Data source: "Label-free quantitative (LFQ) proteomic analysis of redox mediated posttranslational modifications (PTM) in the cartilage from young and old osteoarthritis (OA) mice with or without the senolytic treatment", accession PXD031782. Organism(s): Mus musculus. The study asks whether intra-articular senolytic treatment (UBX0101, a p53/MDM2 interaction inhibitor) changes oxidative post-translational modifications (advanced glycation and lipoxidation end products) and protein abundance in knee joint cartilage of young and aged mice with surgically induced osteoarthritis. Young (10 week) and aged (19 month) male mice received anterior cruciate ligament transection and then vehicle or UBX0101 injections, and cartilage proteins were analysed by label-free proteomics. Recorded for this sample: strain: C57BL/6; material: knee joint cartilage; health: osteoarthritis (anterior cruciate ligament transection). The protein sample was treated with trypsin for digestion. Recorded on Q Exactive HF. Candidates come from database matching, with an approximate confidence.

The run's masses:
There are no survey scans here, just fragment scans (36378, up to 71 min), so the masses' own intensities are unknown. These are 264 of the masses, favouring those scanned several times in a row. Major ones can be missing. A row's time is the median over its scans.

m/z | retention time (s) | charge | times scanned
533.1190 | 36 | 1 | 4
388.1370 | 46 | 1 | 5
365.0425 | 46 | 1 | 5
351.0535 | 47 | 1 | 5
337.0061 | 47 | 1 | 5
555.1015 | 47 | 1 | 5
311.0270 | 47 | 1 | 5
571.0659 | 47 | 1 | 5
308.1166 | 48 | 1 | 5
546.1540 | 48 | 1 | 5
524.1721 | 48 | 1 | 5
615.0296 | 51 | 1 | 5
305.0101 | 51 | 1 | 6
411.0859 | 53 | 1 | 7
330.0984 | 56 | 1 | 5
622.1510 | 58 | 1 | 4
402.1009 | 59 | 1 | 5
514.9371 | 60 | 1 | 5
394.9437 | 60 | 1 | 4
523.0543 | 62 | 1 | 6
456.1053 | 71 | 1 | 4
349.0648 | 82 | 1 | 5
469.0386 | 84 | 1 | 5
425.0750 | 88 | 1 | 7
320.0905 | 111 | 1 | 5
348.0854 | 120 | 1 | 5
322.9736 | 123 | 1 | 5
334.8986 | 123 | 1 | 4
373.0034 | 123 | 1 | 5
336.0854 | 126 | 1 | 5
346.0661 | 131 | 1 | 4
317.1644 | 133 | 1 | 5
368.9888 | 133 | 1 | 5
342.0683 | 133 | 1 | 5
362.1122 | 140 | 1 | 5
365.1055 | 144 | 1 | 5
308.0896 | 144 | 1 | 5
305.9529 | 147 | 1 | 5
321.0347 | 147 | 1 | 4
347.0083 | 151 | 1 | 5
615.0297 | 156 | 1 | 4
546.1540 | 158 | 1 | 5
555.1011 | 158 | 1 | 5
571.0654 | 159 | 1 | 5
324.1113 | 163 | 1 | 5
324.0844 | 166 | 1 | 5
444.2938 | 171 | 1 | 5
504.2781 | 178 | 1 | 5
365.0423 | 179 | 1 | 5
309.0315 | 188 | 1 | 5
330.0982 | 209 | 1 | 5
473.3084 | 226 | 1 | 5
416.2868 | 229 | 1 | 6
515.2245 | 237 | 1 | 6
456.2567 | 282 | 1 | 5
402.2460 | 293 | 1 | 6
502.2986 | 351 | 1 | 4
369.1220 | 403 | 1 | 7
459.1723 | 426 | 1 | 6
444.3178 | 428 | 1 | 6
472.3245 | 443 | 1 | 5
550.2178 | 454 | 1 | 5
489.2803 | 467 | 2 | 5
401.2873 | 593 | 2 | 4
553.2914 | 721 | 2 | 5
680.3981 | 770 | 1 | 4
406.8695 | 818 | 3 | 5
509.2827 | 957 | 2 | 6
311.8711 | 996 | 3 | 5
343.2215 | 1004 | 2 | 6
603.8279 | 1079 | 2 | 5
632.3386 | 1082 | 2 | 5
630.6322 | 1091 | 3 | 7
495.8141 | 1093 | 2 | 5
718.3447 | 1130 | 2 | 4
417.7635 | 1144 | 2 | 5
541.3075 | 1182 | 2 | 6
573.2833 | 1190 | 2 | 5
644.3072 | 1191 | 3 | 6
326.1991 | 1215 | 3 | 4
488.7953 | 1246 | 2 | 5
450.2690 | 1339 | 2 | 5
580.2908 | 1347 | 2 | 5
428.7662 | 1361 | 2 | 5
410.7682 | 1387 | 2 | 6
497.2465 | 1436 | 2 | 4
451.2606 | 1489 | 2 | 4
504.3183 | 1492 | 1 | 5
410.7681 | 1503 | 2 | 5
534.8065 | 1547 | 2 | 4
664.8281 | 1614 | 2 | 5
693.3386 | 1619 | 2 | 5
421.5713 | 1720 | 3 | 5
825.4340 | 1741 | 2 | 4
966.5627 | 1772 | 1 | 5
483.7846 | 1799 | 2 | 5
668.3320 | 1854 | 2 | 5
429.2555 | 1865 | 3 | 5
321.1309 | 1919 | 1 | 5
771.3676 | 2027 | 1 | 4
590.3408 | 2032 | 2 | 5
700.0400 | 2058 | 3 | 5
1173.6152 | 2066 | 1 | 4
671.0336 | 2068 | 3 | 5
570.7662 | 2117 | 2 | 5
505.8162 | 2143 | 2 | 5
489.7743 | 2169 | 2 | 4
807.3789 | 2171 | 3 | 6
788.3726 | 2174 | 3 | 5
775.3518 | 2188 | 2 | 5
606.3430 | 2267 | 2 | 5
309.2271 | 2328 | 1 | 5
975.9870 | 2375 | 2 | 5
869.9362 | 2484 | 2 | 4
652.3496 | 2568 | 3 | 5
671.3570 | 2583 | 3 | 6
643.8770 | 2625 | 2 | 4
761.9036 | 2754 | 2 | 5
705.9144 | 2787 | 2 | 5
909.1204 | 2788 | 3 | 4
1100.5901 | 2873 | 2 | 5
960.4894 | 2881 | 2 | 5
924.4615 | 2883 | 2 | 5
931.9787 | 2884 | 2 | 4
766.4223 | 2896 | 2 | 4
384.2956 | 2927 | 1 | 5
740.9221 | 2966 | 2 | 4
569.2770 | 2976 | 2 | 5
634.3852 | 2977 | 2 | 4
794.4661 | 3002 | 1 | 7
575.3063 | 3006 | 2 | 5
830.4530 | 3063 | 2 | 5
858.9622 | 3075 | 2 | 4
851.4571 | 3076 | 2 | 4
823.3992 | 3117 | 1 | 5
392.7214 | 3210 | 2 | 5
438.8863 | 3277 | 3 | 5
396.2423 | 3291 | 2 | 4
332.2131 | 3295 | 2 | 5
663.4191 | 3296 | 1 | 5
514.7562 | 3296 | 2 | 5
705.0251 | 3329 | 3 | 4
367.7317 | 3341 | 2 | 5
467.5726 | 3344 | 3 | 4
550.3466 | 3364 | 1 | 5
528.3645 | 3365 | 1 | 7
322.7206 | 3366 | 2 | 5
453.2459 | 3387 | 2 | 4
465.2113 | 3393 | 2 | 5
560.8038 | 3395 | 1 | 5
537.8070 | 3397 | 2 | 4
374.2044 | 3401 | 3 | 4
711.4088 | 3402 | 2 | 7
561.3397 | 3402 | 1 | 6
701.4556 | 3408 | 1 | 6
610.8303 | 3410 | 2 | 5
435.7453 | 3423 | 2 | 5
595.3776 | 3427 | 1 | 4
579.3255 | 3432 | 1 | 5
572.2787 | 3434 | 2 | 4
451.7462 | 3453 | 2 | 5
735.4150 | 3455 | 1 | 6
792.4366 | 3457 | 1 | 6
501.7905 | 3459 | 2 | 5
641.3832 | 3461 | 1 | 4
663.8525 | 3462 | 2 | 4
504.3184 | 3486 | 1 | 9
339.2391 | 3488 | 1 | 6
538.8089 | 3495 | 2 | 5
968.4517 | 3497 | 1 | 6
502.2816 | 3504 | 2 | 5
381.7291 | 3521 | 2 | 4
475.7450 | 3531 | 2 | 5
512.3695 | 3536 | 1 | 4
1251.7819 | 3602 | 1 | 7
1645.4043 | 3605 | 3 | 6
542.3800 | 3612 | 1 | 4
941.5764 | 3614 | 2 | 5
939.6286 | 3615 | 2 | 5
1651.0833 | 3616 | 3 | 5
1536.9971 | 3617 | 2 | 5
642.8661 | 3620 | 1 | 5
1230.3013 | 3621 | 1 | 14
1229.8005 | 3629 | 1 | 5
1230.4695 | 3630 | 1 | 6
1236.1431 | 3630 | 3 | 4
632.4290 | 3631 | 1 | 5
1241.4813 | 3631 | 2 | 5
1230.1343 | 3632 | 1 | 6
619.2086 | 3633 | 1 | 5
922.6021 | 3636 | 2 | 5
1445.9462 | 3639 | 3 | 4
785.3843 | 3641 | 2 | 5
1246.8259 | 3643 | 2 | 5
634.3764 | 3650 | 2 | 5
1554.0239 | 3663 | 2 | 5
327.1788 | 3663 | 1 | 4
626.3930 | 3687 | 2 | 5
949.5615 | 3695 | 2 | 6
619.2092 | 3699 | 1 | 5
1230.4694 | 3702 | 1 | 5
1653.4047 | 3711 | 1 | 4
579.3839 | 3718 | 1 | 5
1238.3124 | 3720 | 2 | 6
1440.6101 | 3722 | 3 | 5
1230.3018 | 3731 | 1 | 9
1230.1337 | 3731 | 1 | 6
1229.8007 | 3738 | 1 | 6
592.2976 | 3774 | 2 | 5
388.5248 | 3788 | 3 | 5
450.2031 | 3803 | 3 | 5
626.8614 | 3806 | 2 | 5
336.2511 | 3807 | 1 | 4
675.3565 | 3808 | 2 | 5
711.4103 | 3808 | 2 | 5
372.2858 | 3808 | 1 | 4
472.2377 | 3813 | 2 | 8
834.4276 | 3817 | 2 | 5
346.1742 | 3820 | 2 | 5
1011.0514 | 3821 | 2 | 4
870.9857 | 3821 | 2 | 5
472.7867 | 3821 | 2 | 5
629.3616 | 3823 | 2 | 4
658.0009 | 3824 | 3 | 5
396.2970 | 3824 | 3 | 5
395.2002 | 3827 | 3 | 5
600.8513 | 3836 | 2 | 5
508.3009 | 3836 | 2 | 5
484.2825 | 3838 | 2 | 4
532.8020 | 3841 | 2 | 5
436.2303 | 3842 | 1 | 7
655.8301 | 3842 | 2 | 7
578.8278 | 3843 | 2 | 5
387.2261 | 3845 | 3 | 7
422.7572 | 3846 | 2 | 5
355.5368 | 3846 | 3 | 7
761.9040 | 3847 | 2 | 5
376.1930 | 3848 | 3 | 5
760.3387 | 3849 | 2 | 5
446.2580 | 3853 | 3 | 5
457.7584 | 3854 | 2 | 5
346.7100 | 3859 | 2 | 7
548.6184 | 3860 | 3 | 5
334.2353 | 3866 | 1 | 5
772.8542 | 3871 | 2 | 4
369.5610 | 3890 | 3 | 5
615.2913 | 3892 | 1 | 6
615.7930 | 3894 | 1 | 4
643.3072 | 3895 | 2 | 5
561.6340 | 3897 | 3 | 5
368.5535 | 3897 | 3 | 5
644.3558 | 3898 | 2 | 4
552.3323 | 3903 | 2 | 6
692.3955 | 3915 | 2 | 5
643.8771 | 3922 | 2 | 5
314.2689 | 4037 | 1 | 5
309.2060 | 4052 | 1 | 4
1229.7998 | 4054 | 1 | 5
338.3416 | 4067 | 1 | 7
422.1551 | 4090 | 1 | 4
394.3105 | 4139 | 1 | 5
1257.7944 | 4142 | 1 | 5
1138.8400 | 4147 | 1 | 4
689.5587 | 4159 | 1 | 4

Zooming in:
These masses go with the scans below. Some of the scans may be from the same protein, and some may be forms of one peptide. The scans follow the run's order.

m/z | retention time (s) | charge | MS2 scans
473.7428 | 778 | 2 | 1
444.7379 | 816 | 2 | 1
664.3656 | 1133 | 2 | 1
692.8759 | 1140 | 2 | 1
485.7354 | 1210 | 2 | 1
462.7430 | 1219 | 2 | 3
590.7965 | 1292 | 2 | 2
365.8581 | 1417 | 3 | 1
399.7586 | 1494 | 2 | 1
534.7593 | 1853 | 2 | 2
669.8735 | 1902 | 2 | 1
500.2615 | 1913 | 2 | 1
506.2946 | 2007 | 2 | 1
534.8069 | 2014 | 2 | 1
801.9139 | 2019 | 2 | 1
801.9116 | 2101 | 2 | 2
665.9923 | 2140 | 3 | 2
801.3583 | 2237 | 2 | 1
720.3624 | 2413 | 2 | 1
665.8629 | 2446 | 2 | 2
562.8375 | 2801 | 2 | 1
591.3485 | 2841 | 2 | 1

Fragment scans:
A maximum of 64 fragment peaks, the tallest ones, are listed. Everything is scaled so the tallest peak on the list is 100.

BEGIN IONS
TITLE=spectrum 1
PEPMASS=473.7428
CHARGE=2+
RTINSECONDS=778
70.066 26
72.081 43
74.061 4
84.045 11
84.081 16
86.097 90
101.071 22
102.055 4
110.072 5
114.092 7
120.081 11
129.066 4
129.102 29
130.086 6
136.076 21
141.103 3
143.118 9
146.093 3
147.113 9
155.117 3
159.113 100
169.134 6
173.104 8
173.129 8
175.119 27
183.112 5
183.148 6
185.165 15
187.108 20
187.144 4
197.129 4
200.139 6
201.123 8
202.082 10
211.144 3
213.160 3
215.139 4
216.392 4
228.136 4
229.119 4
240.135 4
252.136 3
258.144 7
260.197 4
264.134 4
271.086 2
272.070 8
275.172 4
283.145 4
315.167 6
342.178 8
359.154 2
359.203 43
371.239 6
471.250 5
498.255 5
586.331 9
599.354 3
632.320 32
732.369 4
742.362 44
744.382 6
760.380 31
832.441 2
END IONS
Annotation: -
Best candidate: no confident match

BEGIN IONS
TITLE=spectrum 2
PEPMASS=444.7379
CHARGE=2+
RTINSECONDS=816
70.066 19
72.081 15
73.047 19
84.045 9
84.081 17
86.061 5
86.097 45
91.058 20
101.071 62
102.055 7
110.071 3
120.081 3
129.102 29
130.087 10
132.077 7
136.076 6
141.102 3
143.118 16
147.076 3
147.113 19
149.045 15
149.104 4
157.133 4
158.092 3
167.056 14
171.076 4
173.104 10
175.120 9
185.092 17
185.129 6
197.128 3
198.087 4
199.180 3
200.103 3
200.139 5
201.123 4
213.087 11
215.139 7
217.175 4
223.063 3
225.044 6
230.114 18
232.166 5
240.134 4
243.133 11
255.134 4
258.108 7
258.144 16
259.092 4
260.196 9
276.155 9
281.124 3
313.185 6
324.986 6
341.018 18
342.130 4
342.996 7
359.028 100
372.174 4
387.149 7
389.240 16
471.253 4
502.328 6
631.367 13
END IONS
Annotation: 84.045 (immonium E-18), 84.081 (immonium K-17), 86.097 (immonium L/I), 101.071 (a1), 102.055 (immonium E), 129.102 (y1-18), 130.087 (y1-17), 147.113 (y1), 230.114 (a2), 258.108 (b2), 258.144 (y2-18), 276.155 (y2), 372.174 (internal EEI), 387.149 (b3), 389.240 (y3), 502.328 (y4), 631.367 (y5)
Best candidate: [+57.0215]-AEEILEK (prob. 70%)
Source protein: Large ribosomal subunit protein uL5 (Rpl11, Q9CXW4), if the peptide is right

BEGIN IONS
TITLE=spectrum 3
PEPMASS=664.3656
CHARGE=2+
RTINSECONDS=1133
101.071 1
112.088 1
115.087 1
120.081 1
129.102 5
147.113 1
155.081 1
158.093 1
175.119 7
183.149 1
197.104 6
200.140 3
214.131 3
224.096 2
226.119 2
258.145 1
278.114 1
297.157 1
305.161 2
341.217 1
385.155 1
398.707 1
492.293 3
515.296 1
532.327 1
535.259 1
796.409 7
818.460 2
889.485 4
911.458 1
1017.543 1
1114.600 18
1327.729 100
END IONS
Annotation: 101.071 (immonium Q), 112.088 (immonium R-17), 120.081 (immonium F), 158.093 (y1-17), 175.119 (y1), 197.104 (b2-17), 214.131 (b2), 297.157 (internal PQA), 305.161 (y2-17), 398.707 (b8(2+)), 515.296 (y4-17), 532.327 (y4), 796.409 (b8), 818.460 (y7), 889.485 (y8), 1017.543 (y9), 1114.600 (y10), 1327.729 (prec)
Best candidate: GRPQASAQPIFR (prob. 99%)
Source protein: Collagen alpha-2(XI) chain (Col11a2, Q64739)

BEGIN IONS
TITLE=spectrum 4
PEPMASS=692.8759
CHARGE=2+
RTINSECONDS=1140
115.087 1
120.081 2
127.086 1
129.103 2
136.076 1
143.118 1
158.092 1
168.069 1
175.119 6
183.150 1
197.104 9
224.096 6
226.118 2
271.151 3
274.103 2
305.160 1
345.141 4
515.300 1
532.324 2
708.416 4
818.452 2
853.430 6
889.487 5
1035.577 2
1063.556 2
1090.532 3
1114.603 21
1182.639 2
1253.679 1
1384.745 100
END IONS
Against scan 3, this peptide measures about 57.02 Da heavier. The peaks in common include scan 3's y1, y4, y7, y8 and y10. Moved by the same mass: scan 3's b2 to 271.151, b8 to 853.430.
Annotation: 120.081 (immonium F), 158.092 (y1-17), 175.119 (y1), 271.151 (b2), 305.160 (y2-17), 515.300 (y4-17), 532.324 (y4), 818.452 (y7), 853.430 (b8), 889.487 (y8), 1063.556 (b10), 1114.603 (y10), 1253.679 (y11-17), 1384.745 (prec)
Best candidate: [+57.0215]-GRPQASAQPIFR (prob. 70%)
Source protein: Collagen alpha-2(XI) chain (Col11a2, Q64739), if the peptide is right

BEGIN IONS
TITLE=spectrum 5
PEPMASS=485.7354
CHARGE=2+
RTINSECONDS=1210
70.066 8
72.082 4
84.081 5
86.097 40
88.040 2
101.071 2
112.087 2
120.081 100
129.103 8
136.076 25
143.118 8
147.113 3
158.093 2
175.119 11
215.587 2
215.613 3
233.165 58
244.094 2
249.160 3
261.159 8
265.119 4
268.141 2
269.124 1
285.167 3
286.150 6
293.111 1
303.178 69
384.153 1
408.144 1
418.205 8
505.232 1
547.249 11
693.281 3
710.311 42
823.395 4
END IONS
Annotation: 86.097 (immonium L/I), 88.040 (immonium D), 101.071 (immonium Q), 112.087 (immonium R-17), 120.081 (immonium F), 136.076 (immonium Y), 158.093 (y1-17), 175.119 (y1), 233.165 (a2), 244.094 (internal DQ), 261.159 (b2), 265.119 (y4-18(2+)), 285.167 (y2-18), 286.150 (y2-17), 293.111 (internal YE), 303.178 (y2), 408.144 (internal YED), 418.205 (y3), 547.249 (y4), 693.281 (y5-17), 710.311 (y5), 823.395 (y6)
Best candidate: FLYEDQR (prob. 99%)
Source protein: Collagen alpha-2(XI) chain (Col11a2, Q64739)

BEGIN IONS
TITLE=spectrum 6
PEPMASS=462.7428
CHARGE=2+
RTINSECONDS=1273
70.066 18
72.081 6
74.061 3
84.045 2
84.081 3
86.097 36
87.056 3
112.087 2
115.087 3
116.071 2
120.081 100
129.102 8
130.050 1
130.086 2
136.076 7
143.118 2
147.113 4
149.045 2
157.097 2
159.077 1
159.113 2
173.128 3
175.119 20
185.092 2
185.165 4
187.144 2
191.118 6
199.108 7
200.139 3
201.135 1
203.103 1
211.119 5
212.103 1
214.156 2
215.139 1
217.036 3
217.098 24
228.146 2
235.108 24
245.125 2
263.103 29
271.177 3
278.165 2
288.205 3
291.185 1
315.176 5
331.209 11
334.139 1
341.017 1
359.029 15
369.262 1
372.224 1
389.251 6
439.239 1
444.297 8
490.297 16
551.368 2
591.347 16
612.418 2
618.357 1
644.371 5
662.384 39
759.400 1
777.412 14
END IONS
Annotation: 74.061 (immonium T), 86.097 (immonium L/I), 112.087 (immonium R-17), 120.081 (immonium F), 175.119 (y1), 185.092 (internal TT-18), 187.144 (internal TL-28), 203.103 (internal TT), 215.139 (internal TL), 235.108 (a2), 263.103 (b2), 271.177 (y2-17), 288.205 (y2), 334.139 (b3), 372.224 (y3-17), 389.251 (y3), 490.297 (y4), 591.347 (y5), 644.371 (y6-18), 662.384 (y6), 759.400 (y7-18), 777.412 (y7)
Best candidate: FDATTTLR (prob. 99%)
Source protein: Neutrophil collagenase (Mmp8, O70138)

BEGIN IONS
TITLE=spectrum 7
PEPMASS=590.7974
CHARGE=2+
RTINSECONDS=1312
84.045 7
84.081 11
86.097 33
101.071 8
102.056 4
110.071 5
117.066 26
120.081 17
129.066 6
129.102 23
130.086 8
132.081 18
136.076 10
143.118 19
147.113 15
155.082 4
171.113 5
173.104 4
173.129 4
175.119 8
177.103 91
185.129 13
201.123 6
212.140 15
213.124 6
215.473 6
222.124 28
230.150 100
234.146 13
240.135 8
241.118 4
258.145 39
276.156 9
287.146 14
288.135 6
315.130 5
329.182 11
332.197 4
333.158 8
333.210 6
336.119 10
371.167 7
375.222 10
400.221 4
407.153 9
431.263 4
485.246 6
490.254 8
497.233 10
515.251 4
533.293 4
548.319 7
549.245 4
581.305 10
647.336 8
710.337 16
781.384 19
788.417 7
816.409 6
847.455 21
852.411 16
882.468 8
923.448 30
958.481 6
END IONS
Annotation: 84.045 (immonium E-18), 84.081 (immonium K-17), 86.097 (immonium L/I), 101.071 (internal AG-28), 102.056 (immonium E), 117.066 (a1), 129.066 (internal AG), 129.102 (y1-18), 130.086 (y1-17), 136.076 (immonium Y), 147.113 (y1), 185.129 (internal LA), 230.150 (a2), 240.135 (b2-18), 258.145 (b2), 276.156 (y2), 329.182 (b3), 336.119 (internal GYD), 375.222 (y3), 400.221 (b4), 490.254 (y4), 710.337 (y6), 852.411 (y8), 923.448 (y9)
Best candidate: [+57.0215]-SLAAAGYDVEK (prob. 65%)
Source protein: Histone H1.1 (H1-1, P43275), if the peptide is right

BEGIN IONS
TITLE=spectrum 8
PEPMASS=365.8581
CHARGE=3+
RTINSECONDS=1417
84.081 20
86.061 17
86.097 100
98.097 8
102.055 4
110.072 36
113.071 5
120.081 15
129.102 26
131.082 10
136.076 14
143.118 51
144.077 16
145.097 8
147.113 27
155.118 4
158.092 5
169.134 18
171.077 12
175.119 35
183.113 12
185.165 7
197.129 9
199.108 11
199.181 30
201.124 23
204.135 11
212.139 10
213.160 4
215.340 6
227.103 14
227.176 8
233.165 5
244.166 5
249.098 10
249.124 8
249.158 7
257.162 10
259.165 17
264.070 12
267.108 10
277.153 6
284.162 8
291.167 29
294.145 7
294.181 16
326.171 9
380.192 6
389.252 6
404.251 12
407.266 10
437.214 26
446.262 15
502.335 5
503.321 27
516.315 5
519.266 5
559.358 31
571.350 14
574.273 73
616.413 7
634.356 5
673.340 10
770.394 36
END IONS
Annotation: 102.055 (immonium E), 110.072 (immonium H), 120.081 (immonium F), 158.092 (y1-17), 175.119 (y1), 199.108 (a2), 227.103 (b2), 326.171 (b3), 437.214 (y3), 574.273 (y4), 673.340 (y5), 770.394 (y6)
Best candidate: PEVPVHFDR (prob. 99%)
Source protein: Ribonuclease 4 (Rnase4, Q9JJH1)

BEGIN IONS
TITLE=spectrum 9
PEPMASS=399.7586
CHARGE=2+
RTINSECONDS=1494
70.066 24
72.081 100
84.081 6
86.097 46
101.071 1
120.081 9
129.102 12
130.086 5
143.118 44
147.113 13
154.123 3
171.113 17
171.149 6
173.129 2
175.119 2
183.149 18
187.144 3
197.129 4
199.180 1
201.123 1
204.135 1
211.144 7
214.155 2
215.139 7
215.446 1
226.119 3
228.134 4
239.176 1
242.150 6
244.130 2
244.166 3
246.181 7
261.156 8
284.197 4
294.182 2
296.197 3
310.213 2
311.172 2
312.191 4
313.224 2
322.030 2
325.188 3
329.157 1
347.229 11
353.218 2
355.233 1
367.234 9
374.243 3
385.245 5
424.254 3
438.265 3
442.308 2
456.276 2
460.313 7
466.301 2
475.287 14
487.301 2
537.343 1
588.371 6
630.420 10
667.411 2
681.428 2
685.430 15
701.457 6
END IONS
Annotation: 70.066 (immonium P), 84.081 (immonium K-17), 86.097 (immonium L/I), 129.102 (y1-18), 130.086 (y1-17), 147.113 (y1), 183.149 (a2), 211.144 (b2), 244.130 (y2-17), 261.156 (y2), 294.182 (internal PIT-18), 312.191 (internal PIT), 374.243 (y3), 475.287 (y4), 588.371 (y5), 667.411 (y6-18), 685.430 (y6)
Best candidate: LPITLNK (prob. 90%)

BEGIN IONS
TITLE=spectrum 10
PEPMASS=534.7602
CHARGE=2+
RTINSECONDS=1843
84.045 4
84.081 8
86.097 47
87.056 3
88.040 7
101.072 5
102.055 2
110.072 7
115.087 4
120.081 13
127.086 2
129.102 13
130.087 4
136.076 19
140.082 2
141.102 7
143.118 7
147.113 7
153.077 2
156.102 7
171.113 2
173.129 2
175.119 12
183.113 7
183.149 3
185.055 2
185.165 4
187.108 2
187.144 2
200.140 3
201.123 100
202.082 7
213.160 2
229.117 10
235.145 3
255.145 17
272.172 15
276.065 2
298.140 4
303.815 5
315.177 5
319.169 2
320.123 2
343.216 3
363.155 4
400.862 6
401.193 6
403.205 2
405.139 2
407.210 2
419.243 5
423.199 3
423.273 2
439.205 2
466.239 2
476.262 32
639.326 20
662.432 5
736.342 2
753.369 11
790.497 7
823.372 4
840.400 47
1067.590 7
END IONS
Annotation: 86.097 (immonium L/I), 87.056 (immonium N), 88.040 (a1), 120.081 (immonium F), 136.076 (immonium Y), 175.119 (y1), 201.123 (a2), 202.082 (internal SN), 229.117 (b2), 255.145 (y2-17), 272.172 (y2), 298.140 (b3-18), 419.243 (y3), 476.262 (y4), 639.326 (y5), 736.342 (y6-17), 753.369 (y6), 823.372 (y7-17), 840.400 (y7)
Best candidate: DISNYGFPR (prob. 99%)
Source protein: Neutrophil collagenase (Mmp8, O70138)

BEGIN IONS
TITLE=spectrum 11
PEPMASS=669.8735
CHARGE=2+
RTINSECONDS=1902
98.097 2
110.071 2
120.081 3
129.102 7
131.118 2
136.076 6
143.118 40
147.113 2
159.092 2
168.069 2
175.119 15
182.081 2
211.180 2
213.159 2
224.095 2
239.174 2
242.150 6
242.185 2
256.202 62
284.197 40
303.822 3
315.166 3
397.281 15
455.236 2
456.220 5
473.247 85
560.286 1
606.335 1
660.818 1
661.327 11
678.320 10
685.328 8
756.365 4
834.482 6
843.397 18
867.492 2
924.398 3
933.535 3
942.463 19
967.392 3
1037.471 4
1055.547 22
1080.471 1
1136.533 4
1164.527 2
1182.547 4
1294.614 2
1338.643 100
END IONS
Annotation: 143.118 (a1), 175.119 (y1), 213.159 (internal IV), 256.202 (a2), 284.197 (b2), 397.281 (b3), 455.236 (y4-18), 456.220 (y4-17), 473.247 (y4), 685.328 (y6), 756.365 (y7), 843.397 (y8), 942.463 (y9), 1055.547 (y10)
Best candidate: [+57.0215]-LLIVSAPDPSNR (prob. 70%)
Source protein: Sushi repeat-containing protein SRPX2 (Srpx2, Q8R054), if the peptide is right

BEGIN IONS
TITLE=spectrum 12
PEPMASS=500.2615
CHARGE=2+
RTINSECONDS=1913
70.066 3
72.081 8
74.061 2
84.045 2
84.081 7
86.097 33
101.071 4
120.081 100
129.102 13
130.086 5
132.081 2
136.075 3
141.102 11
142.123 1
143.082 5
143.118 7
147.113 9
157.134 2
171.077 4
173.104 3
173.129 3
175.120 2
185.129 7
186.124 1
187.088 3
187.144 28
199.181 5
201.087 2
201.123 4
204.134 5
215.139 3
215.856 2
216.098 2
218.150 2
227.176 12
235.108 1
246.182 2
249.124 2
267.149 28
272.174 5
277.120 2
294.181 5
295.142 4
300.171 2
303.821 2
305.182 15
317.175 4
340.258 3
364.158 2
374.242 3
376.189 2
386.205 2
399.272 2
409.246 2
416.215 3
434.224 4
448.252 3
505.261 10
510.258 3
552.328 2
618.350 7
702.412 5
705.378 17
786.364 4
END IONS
Annotation: 74.061 (immonium T), 84.045 (immonium E-18), 84.081 (immonium K-17), 86.097 (immonium L/I), 120.081 (immonium F), 129.102 (y1-18), 130.086 (y1-17), 147.113 (y1), 157.134 (internal LA-28), 173.129 (internal SL-28), 185.129 (internal LA), 186.124 (y2-18), 201.087 (internal AE), 201.123 (internal SL), 204.134 (y2), 235.108 (internal FS), 267.149 (a2), 295.142 (b2), 305.182 (y3), 416.215 (y4-18), 434.224 (y4), 505.261 (y5), 618.350 (y6), 705.378 (y7)
Best candidate: FFSLAETGK (prob. 99%)
Source protein: Neutrophil collagenase (Mmp8, O70138)

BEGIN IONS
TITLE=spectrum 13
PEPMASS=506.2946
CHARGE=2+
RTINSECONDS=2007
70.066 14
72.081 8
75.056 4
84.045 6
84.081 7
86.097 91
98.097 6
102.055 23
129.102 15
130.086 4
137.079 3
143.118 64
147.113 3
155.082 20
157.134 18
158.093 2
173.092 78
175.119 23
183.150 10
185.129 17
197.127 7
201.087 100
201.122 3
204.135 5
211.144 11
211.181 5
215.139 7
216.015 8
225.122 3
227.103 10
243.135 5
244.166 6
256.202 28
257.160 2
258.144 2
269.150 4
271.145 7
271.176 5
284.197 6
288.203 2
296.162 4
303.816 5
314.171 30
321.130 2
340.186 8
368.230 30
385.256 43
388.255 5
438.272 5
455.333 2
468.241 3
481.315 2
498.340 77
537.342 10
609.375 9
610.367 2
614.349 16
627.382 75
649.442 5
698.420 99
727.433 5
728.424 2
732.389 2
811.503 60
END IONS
Annotation: 70.066 (immonium P), 84.045 (immonium E-18), 86.097 (immonium L/I), 102.055 (immonium E), 157.134 (internal LA-28), 158.093 (y1-17), 173.092 (a2), 175.119 (y1), 183.150 (internal LP-28), 185.129 (internal LA), 201.087 (b2), 211.144 (internal LP), 215.139 (internal EL-28), 225.122 (internal EL-18), 243.135 (internal EL), 271.176 (y2-17), 288.203 (y2), 296.162 (b3-18), 314.171 (b3), 340.186 (internal ELP), 368.230 (y3-17), 385.256 (y3), 481.315 (y4-17), 498.340 (y4), 609.375 (y5-18), 627.382 (y5), 698.420 (y6), 811.503 (y7)
Best candidate: AELAELPLR (prob. 99%)
Source protein: Vacuolar protein sorting-associated protein 35 (Vps35, Q9EQH3)

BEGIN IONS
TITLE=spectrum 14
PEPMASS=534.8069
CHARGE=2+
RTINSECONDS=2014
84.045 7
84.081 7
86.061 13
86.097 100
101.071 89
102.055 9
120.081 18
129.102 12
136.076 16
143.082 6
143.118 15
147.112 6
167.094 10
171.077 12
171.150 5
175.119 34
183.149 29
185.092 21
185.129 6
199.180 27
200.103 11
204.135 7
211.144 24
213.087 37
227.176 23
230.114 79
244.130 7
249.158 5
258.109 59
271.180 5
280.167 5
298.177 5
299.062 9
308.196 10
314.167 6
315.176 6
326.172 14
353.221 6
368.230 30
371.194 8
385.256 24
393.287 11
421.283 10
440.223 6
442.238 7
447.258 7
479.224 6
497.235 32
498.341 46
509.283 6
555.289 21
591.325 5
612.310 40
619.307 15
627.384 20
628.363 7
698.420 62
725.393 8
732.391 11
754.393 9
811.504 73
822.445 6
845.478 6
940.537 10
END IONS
Compared with scan 13, this peptide measures about 57.02 Da heavier. The peaks in common include scan 13's y1, y3, y4, y5, y6 and y7. Shifted by that mass: scan 13's b2 to 258.109, b3 to 371.194.
Annotation: 84.045 (immonium E-18), 86.097 (immonium L/I), 101.071 (a1), 102.055 (immonium E), 175.119 (y1), 183.149 (internal LP-28), 185.129 (internal LA), 211.144 (internal LP), 230.114 (a2), 258.109 (b2), 271.180 (y2-17), 368.230 (y3-17), 371.194 (b3), 385.256 (y3), 498.341 (y4), 627.384 (y5), 698.420 (y6), 811.504 (y7)
Best candidate: [+57.0215]-AELAELPLR (prob. 70%)
Source protein: Vacuolar protein sorting-associated protein 35 (Vps35, Q9EQH3), if the peptide is right

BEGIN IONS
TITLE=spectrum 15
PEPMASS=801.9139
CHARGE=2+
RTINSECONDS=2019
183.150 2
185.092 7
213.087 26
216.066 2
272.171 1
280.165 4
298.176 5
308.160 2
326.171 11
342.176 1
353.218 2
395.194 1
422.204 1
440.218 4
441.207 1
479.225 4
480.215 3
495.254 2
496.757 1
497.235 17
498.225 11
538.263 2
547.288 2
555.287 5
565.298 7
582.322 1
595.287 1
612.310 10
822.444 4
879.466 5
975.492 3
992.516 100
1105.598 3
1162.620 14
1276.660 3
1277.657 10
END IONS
Annotation: -
Best candidate: unassigned

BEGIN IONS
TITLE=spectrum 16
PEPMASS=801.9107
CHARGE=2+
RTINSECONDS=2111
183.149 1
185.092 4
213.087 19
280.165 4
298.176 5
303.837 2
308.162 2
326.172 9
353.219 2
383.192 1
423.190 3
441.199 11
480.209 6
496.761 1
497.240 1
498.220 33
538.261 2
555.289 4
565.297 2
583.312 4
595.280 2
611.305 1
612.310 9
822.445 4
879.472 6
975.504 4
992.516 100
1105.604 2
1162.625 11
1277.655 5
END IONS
Annotation: 185.092 (a2), 213.087 (b2), 383.192 (b4), 480.209 (b5-18), 496.761 (y8(2+)), 498.220 (b5), 583.312 (a6), 611.305 (b6), 975.504 (y8-17), 992.516 (y8), 1105.604 (y9)
Best candidate: DPVADLLDKWGAFR (prob. 45%)
Source protein: Carboxy-terminal domain RNA polymerase II polypeptide A small phosphatase 1 (Ctdsp1, P58466), if the peptide is right

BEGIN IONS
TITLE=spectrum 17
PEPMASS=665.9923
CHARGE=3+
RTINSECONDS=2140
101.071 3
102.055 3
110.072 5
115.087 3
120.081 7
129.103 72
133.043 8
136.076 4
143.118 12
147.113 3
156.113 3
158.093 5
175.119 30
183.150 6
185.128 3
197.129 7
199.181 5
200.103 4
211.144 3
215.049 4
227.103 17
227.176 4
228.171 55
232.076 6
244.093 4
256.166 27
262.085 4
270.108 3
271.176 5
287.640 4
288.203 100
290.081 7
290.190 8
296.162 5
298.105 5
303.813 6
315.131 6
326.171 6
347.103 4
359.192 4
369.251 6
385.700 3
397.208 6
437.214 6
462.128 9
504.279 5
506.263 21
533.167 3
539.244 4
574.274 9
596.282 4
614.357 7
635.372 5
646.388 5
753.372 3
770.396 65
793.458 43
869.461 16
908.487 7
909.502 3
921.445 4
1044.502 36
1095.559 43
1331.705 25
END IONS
Against scan 8, this peptide measures about 900.40 Da heavier. Shared peaks include that scan's y1, y3, y4 and y6.
Annotation: 102.055 (immonium E), 110.072 (immonium H), 120.081 (immonium F), 129.103 (a1), 133.043 (immonium C(cam)), 158.093 (y1-17), 175.119 (y1), 185.128 (internal IA), 197.129 (internal VP), 227.103 (internal PE), 228.171 (a2), 232.076 (internal AC[+57.0215]), 256.166 (b2), 262.085 (internal C[+57.0215]E-28), 270.108 (internal GDP), 287.640 (y4(2+)), 290.081 (internal C[+57.0215]E), 326.171 (internal PEV), 347.103 (internal C[+57.0215]EG), 369.251 (b3), 385.700 (y6(2+)), 437.214 (y3), 462.128 (internal C[+57.0215]EGD), 574.274 (y4), 596.282 (internal PVHFD), 753.372 (y6-17), 770.396 (y6), 869.461 (y7), 1095.559 (y9)
Best candidate: [+57.0215]-VVIAC[+57.0215]EGDPEVPVHFDR (prob. 70%)
Source protein: Ribonuclease 4 (Rnase4, Q9JJH1), if the peptide is right

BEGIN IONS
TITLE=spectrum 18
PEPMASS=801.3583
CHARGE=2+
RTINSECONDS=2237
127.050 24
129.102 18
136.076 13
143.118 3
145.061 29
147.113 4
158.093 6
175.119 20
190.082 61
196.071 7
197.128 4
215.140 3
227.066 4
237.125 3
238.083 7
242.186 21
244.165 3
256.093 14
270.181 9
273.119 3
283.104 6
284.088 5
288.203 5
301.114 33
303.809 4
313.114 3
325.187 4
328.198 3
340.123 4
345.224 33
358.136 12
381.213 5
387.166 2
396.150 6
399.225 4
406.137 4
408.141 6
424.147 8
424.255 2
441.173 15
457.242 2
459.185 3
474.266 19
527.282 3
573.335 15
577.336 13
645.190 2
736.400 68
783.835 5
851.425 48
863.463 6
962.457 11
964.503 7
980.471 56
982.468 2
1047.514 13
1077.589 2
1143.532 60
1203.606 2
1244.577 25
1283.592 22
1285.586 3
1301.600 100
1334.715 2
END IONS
Annotation: 136.076 (immonium Y), 145.061 (a1), 158.093 (y1-17), 175.119 (y1), 273.119 (a2), 283.104 (b2-18), 284.088 (b2-17), 288.203 (y2), 301.114 (b2), 328.198 (y3-17), 340.123 (b3-18), 345.224 (y3), 358.136 (b3), 399.225 (internal VEGL), 408.141 (internal YED), 441.173 (b4-18), 457.242 (y4-17), 459.185 (b4), 474.266 (y4), 573.335 (y5), 736.400 (y6), 851.425 (y7), 962.457 (y8-18), 980.471 (y8), 1143.532 (y9), 1244.577 (y10), 1283.592 (y11-18), 1301.600 (y11)
Best candidate: [+57.0215]-DQGTYEDYVEGLR (prob. 50%); or D[+57.0215]QGTYEDYVEGLR (prob. 10%)
Too few site-determining ions to place the modification firmly.
Source protein: Myosin light polypeptide 6 (Myl6, Q60605), if the peptide is right

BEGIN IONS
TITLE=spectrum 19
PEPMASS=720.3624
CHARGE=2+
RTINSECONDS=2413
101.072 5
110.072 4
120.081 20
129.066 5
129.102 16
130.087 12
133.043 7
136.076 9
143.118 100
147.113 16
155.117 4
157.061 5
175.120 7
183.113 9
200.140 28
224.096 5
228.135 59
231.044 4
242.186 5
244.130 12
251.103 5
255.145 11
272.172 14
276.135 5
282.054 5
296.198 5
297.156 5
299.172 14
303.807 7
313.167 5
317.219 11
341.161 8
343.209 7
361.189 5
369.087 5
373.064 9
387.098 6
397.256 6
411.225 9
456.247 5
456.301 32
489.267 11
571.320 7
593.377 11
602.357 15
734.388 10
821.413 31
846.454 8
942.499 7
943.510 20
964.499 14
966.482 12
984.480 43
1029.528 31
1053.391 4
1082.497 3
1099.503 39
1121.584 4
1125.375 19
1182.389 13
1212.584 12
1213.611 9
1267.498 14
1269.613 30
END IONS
Annotation: 136.076 (immonium Y), 143.118 (a1), 175.120 (y1), 200.140 (a2), 228.135 (b2), 251.103 (internal YS), 255.145 (y2-17), 272.172 (y2), 343.209 (y3), 456.247 (b4), 456.301 (y4), 571.320 (y5), 734.388 (y6), 821.413 (y7), 966.482 (y8-18), 984.480 (y8), 1082.497 (y9-17), 1099.503 (y9), 1212.584 (y10), 1269.613 (y11)
Best candidate: [+57.0215]-LGLDYSYDLAPR (prob. 85%)
Source protein: Phospholipase B-like 1 (Plbd1, Q8VCI0)

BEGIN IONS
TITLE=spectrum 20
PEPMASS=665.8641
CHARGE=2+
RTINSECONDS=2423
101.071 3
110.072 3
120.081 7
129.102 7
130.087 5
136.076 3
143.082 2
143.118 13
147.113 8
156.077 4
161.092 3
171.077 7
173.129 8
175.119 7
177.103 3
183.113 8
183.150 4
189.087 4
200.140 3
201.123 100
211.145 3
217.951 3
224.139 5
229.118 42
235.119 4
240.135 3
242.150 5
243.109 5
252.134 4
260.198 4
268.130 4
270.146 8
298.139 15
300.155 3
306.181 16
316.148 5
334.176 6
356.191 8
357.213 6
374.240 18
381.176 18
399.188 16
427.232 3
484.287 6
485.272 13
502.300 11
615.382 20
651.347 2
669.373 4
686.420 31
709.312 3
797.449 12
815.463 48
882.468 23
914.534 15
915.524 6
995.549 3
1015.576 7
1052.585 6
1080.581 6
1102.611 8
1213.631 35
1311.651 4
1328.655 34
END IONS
Annotation: 101.071 (immonium Q), 129.102 (y1-18), 130.087 (y1-17), 147.113 (y1), 161.092 (internal ST-28), 171.077 (internal ST-18), 189.087 (internal ST), 201.123 (a2), 229.118 (b2), 242.150 (internal LQ), 243.109 (internal QN), 260.198 (y2), 298.139 (b3-18), 300.155 (internal VEA), 316.148 (b3), 356.191 (internal LQN), 357.213 (y3-17), 374.240 (y3), 399.188 (b4-18), 427.232 (internal ALQN), 484.287 (y4-18), 485.272 (y4-17), 502.300 (y4), 615.382 (y5), 686.420 (y6), 797.449 (y7-18), 815.463 (y7), 914.534 (y8), 1015.576 (y9), 1102.611 (y10)
Best candidate: DLSTVEALQNLK (prob. 99%)
Source protein: Acidic leucine-rich nuclear phosphoprotein 32 family member E (Anp32e, P97822)

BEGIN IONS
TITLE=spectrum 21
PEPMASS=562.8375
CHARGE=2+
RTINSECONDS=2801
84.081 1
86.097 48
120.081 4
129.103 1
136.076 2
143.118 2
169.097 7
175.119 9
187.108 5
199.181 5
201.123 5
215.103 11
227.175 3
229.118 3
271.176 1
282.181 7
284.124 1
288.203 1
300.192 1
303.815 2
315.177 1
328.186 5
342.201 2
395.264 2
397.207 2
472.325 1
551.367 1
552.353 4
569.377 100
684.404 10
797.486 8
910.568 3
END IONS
Annotation: 86.097 (immonium L/I), 169.097 (internal PA), 175.119 (y1), 187.108 (a2), 199.181 (internal IL-28), 201.123 (internal DI-28), 215.103 (b2), 227.175 (internal IL), 229.118 (internal DI), 271.176 (y2-17), 282.181 (internal PAL), 284.124 (internal DPA), 288.203 (y2), 300.192 (a3), 328.186 (b3), 342.201 (internal DIL), 395.264 (internal PALL), 397.207 (internal LDPA), 472.325 (y4), 552.353 (y5-17), 569.377 (y5), 684.404 (y6), 797.486 (y7), 910.568 (y8)
Best candidate: VDILDPALLR (prob. 99%)
Source protein: 26S proteasome regulatory subunit 6A (Psmc3, O88685)

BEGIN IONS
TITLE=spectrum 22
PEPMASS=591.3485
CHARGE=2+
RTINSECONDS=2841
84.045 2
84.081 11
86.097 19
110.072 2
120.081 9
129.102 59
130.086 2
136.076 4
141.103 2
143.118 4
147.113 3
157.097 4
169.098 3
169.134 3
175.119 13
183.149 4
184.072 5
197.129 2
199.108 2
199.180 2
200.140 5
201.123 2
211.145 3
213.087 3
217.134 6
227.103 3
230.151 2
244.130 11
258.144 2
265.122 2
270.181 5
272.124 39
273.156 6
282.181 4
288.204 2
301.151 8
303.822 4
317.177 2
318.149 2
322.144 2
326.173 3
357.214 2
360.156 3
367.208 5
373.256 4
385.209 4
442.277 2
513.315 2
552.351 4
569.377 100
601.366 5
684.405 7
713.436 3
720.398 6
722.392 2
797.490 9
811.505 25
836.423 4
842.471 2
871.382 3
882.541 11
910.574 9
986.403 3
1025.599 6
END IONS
Relative to scan 21, this peptide measures about 57.02 Da heavier. The peaks in common include scan 21's y1, y2, y5, y6, y7 and y8. Moved by the same mass: scan 21's b2 to 272.124, b3 to 385.209.
Annotation: 86.097 (immonium L/I), 129.102 (a1), 141.103 (internal PA-28), 157.097 (b1), 169.098 (internal PA), 175.119 (y1), 213.087 (internal DP), 244.130 (a2), 272.124 (b2), 282.181 (internal PAL), 288.204 (y2), 326.173 (internal LDP), 357.214 (a3), 385.209 (b3), 552.351 (y5-17), 569.377 (y5), 684.405 (y6), 797.490 (y7), 910.574 (y8), 1025.599 (y9)
Best candidate: [+57.0215]-VDILDPALLR (prob. 85%)
Source protein: 26S proteasome regulatory subunit 6A (Psmc3, O88685)

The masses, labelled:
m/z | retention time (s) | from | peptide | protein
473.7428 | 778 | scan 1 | no label | -
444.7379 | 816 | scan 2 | [+57.0215]-AEEILEK (uncertain) | Rpl11, if the peptide is right
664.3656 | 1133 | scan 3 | GRPQASAQPIFR | Col11a2
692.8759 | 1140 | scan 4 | [+57.0215]-GRPQASAQPIFR (uncertain) | Col11a2, if the peptide is right
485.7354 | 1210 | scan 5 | FLYEDQR | Col11a2
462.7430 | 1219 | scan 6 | FDATTTLR | Mmp8
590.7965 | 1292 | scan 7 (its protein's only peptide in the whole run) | [+57.0215]-SLAAAGYDVEK (uncertain) | H1-1, if the peptide is right (rests on one peptide)
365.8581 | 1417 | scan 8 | PEVPVHFDR | Rnase4
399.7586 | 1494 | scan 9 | LPITLNK | -
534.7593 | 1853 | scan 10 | DISNYGFPR | Mmp8
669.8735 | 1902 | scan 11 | [+57.0215]-LLIVSAPDPSNR (uncertain) | Srpx2, if the peptide is right
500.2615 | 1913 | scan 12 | FFSLAETGK | Mmp8
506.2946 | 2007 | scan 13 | AELAELPLR | Vps35
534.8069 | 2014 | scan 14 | [+57.0215]-AELAELPLR (uncertain) | Vps35, if the peptide is right
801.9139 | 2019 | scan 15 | no label | -
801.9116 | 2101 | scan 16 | DPVADLLDKWGAFR (only a guess) | Ctdsp1, if the peptide is right
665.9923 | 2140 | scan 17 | [+57.0215]-VVIAC[+57.0215]EGDPEVPVHFDR (uncertain) | Rnase4, if the peptide is right
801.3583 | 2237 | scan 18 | [+57.0215]-DQGTYEDYVEGLR (uncertain) | Myl6, if the peptide is right
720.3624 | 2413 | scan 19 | [+57.0215]-LGLDYSYDLAPR | Plbd1
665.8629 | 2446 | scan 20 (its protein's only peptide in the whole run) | DLSTVEALQNLK | Anp32e (rests on one peptide)
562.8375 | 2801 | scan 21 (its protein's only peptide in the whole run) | VDILDPALLR | Psmc3 (rests on one peptide)
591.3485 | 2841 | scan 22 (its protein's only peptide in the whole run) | [+57.0215]-VDILDPALLR | Psmc3 (rests on one peptide)

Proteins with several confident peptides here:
- Scans 3 and 5: 2 peptides of Collagen alpha-2(XI) chain (Col11a2, Q64739). These scans cover residues 122-140 of its 1736 residues. Scan 4 may belong here too.
- Scans 6, 10 and 12: 3 peptides of Neutrophil collagenase (Mmp8, O70138). These scans cover residues 69-77, 285-292 and 364-372 of its 465 residues.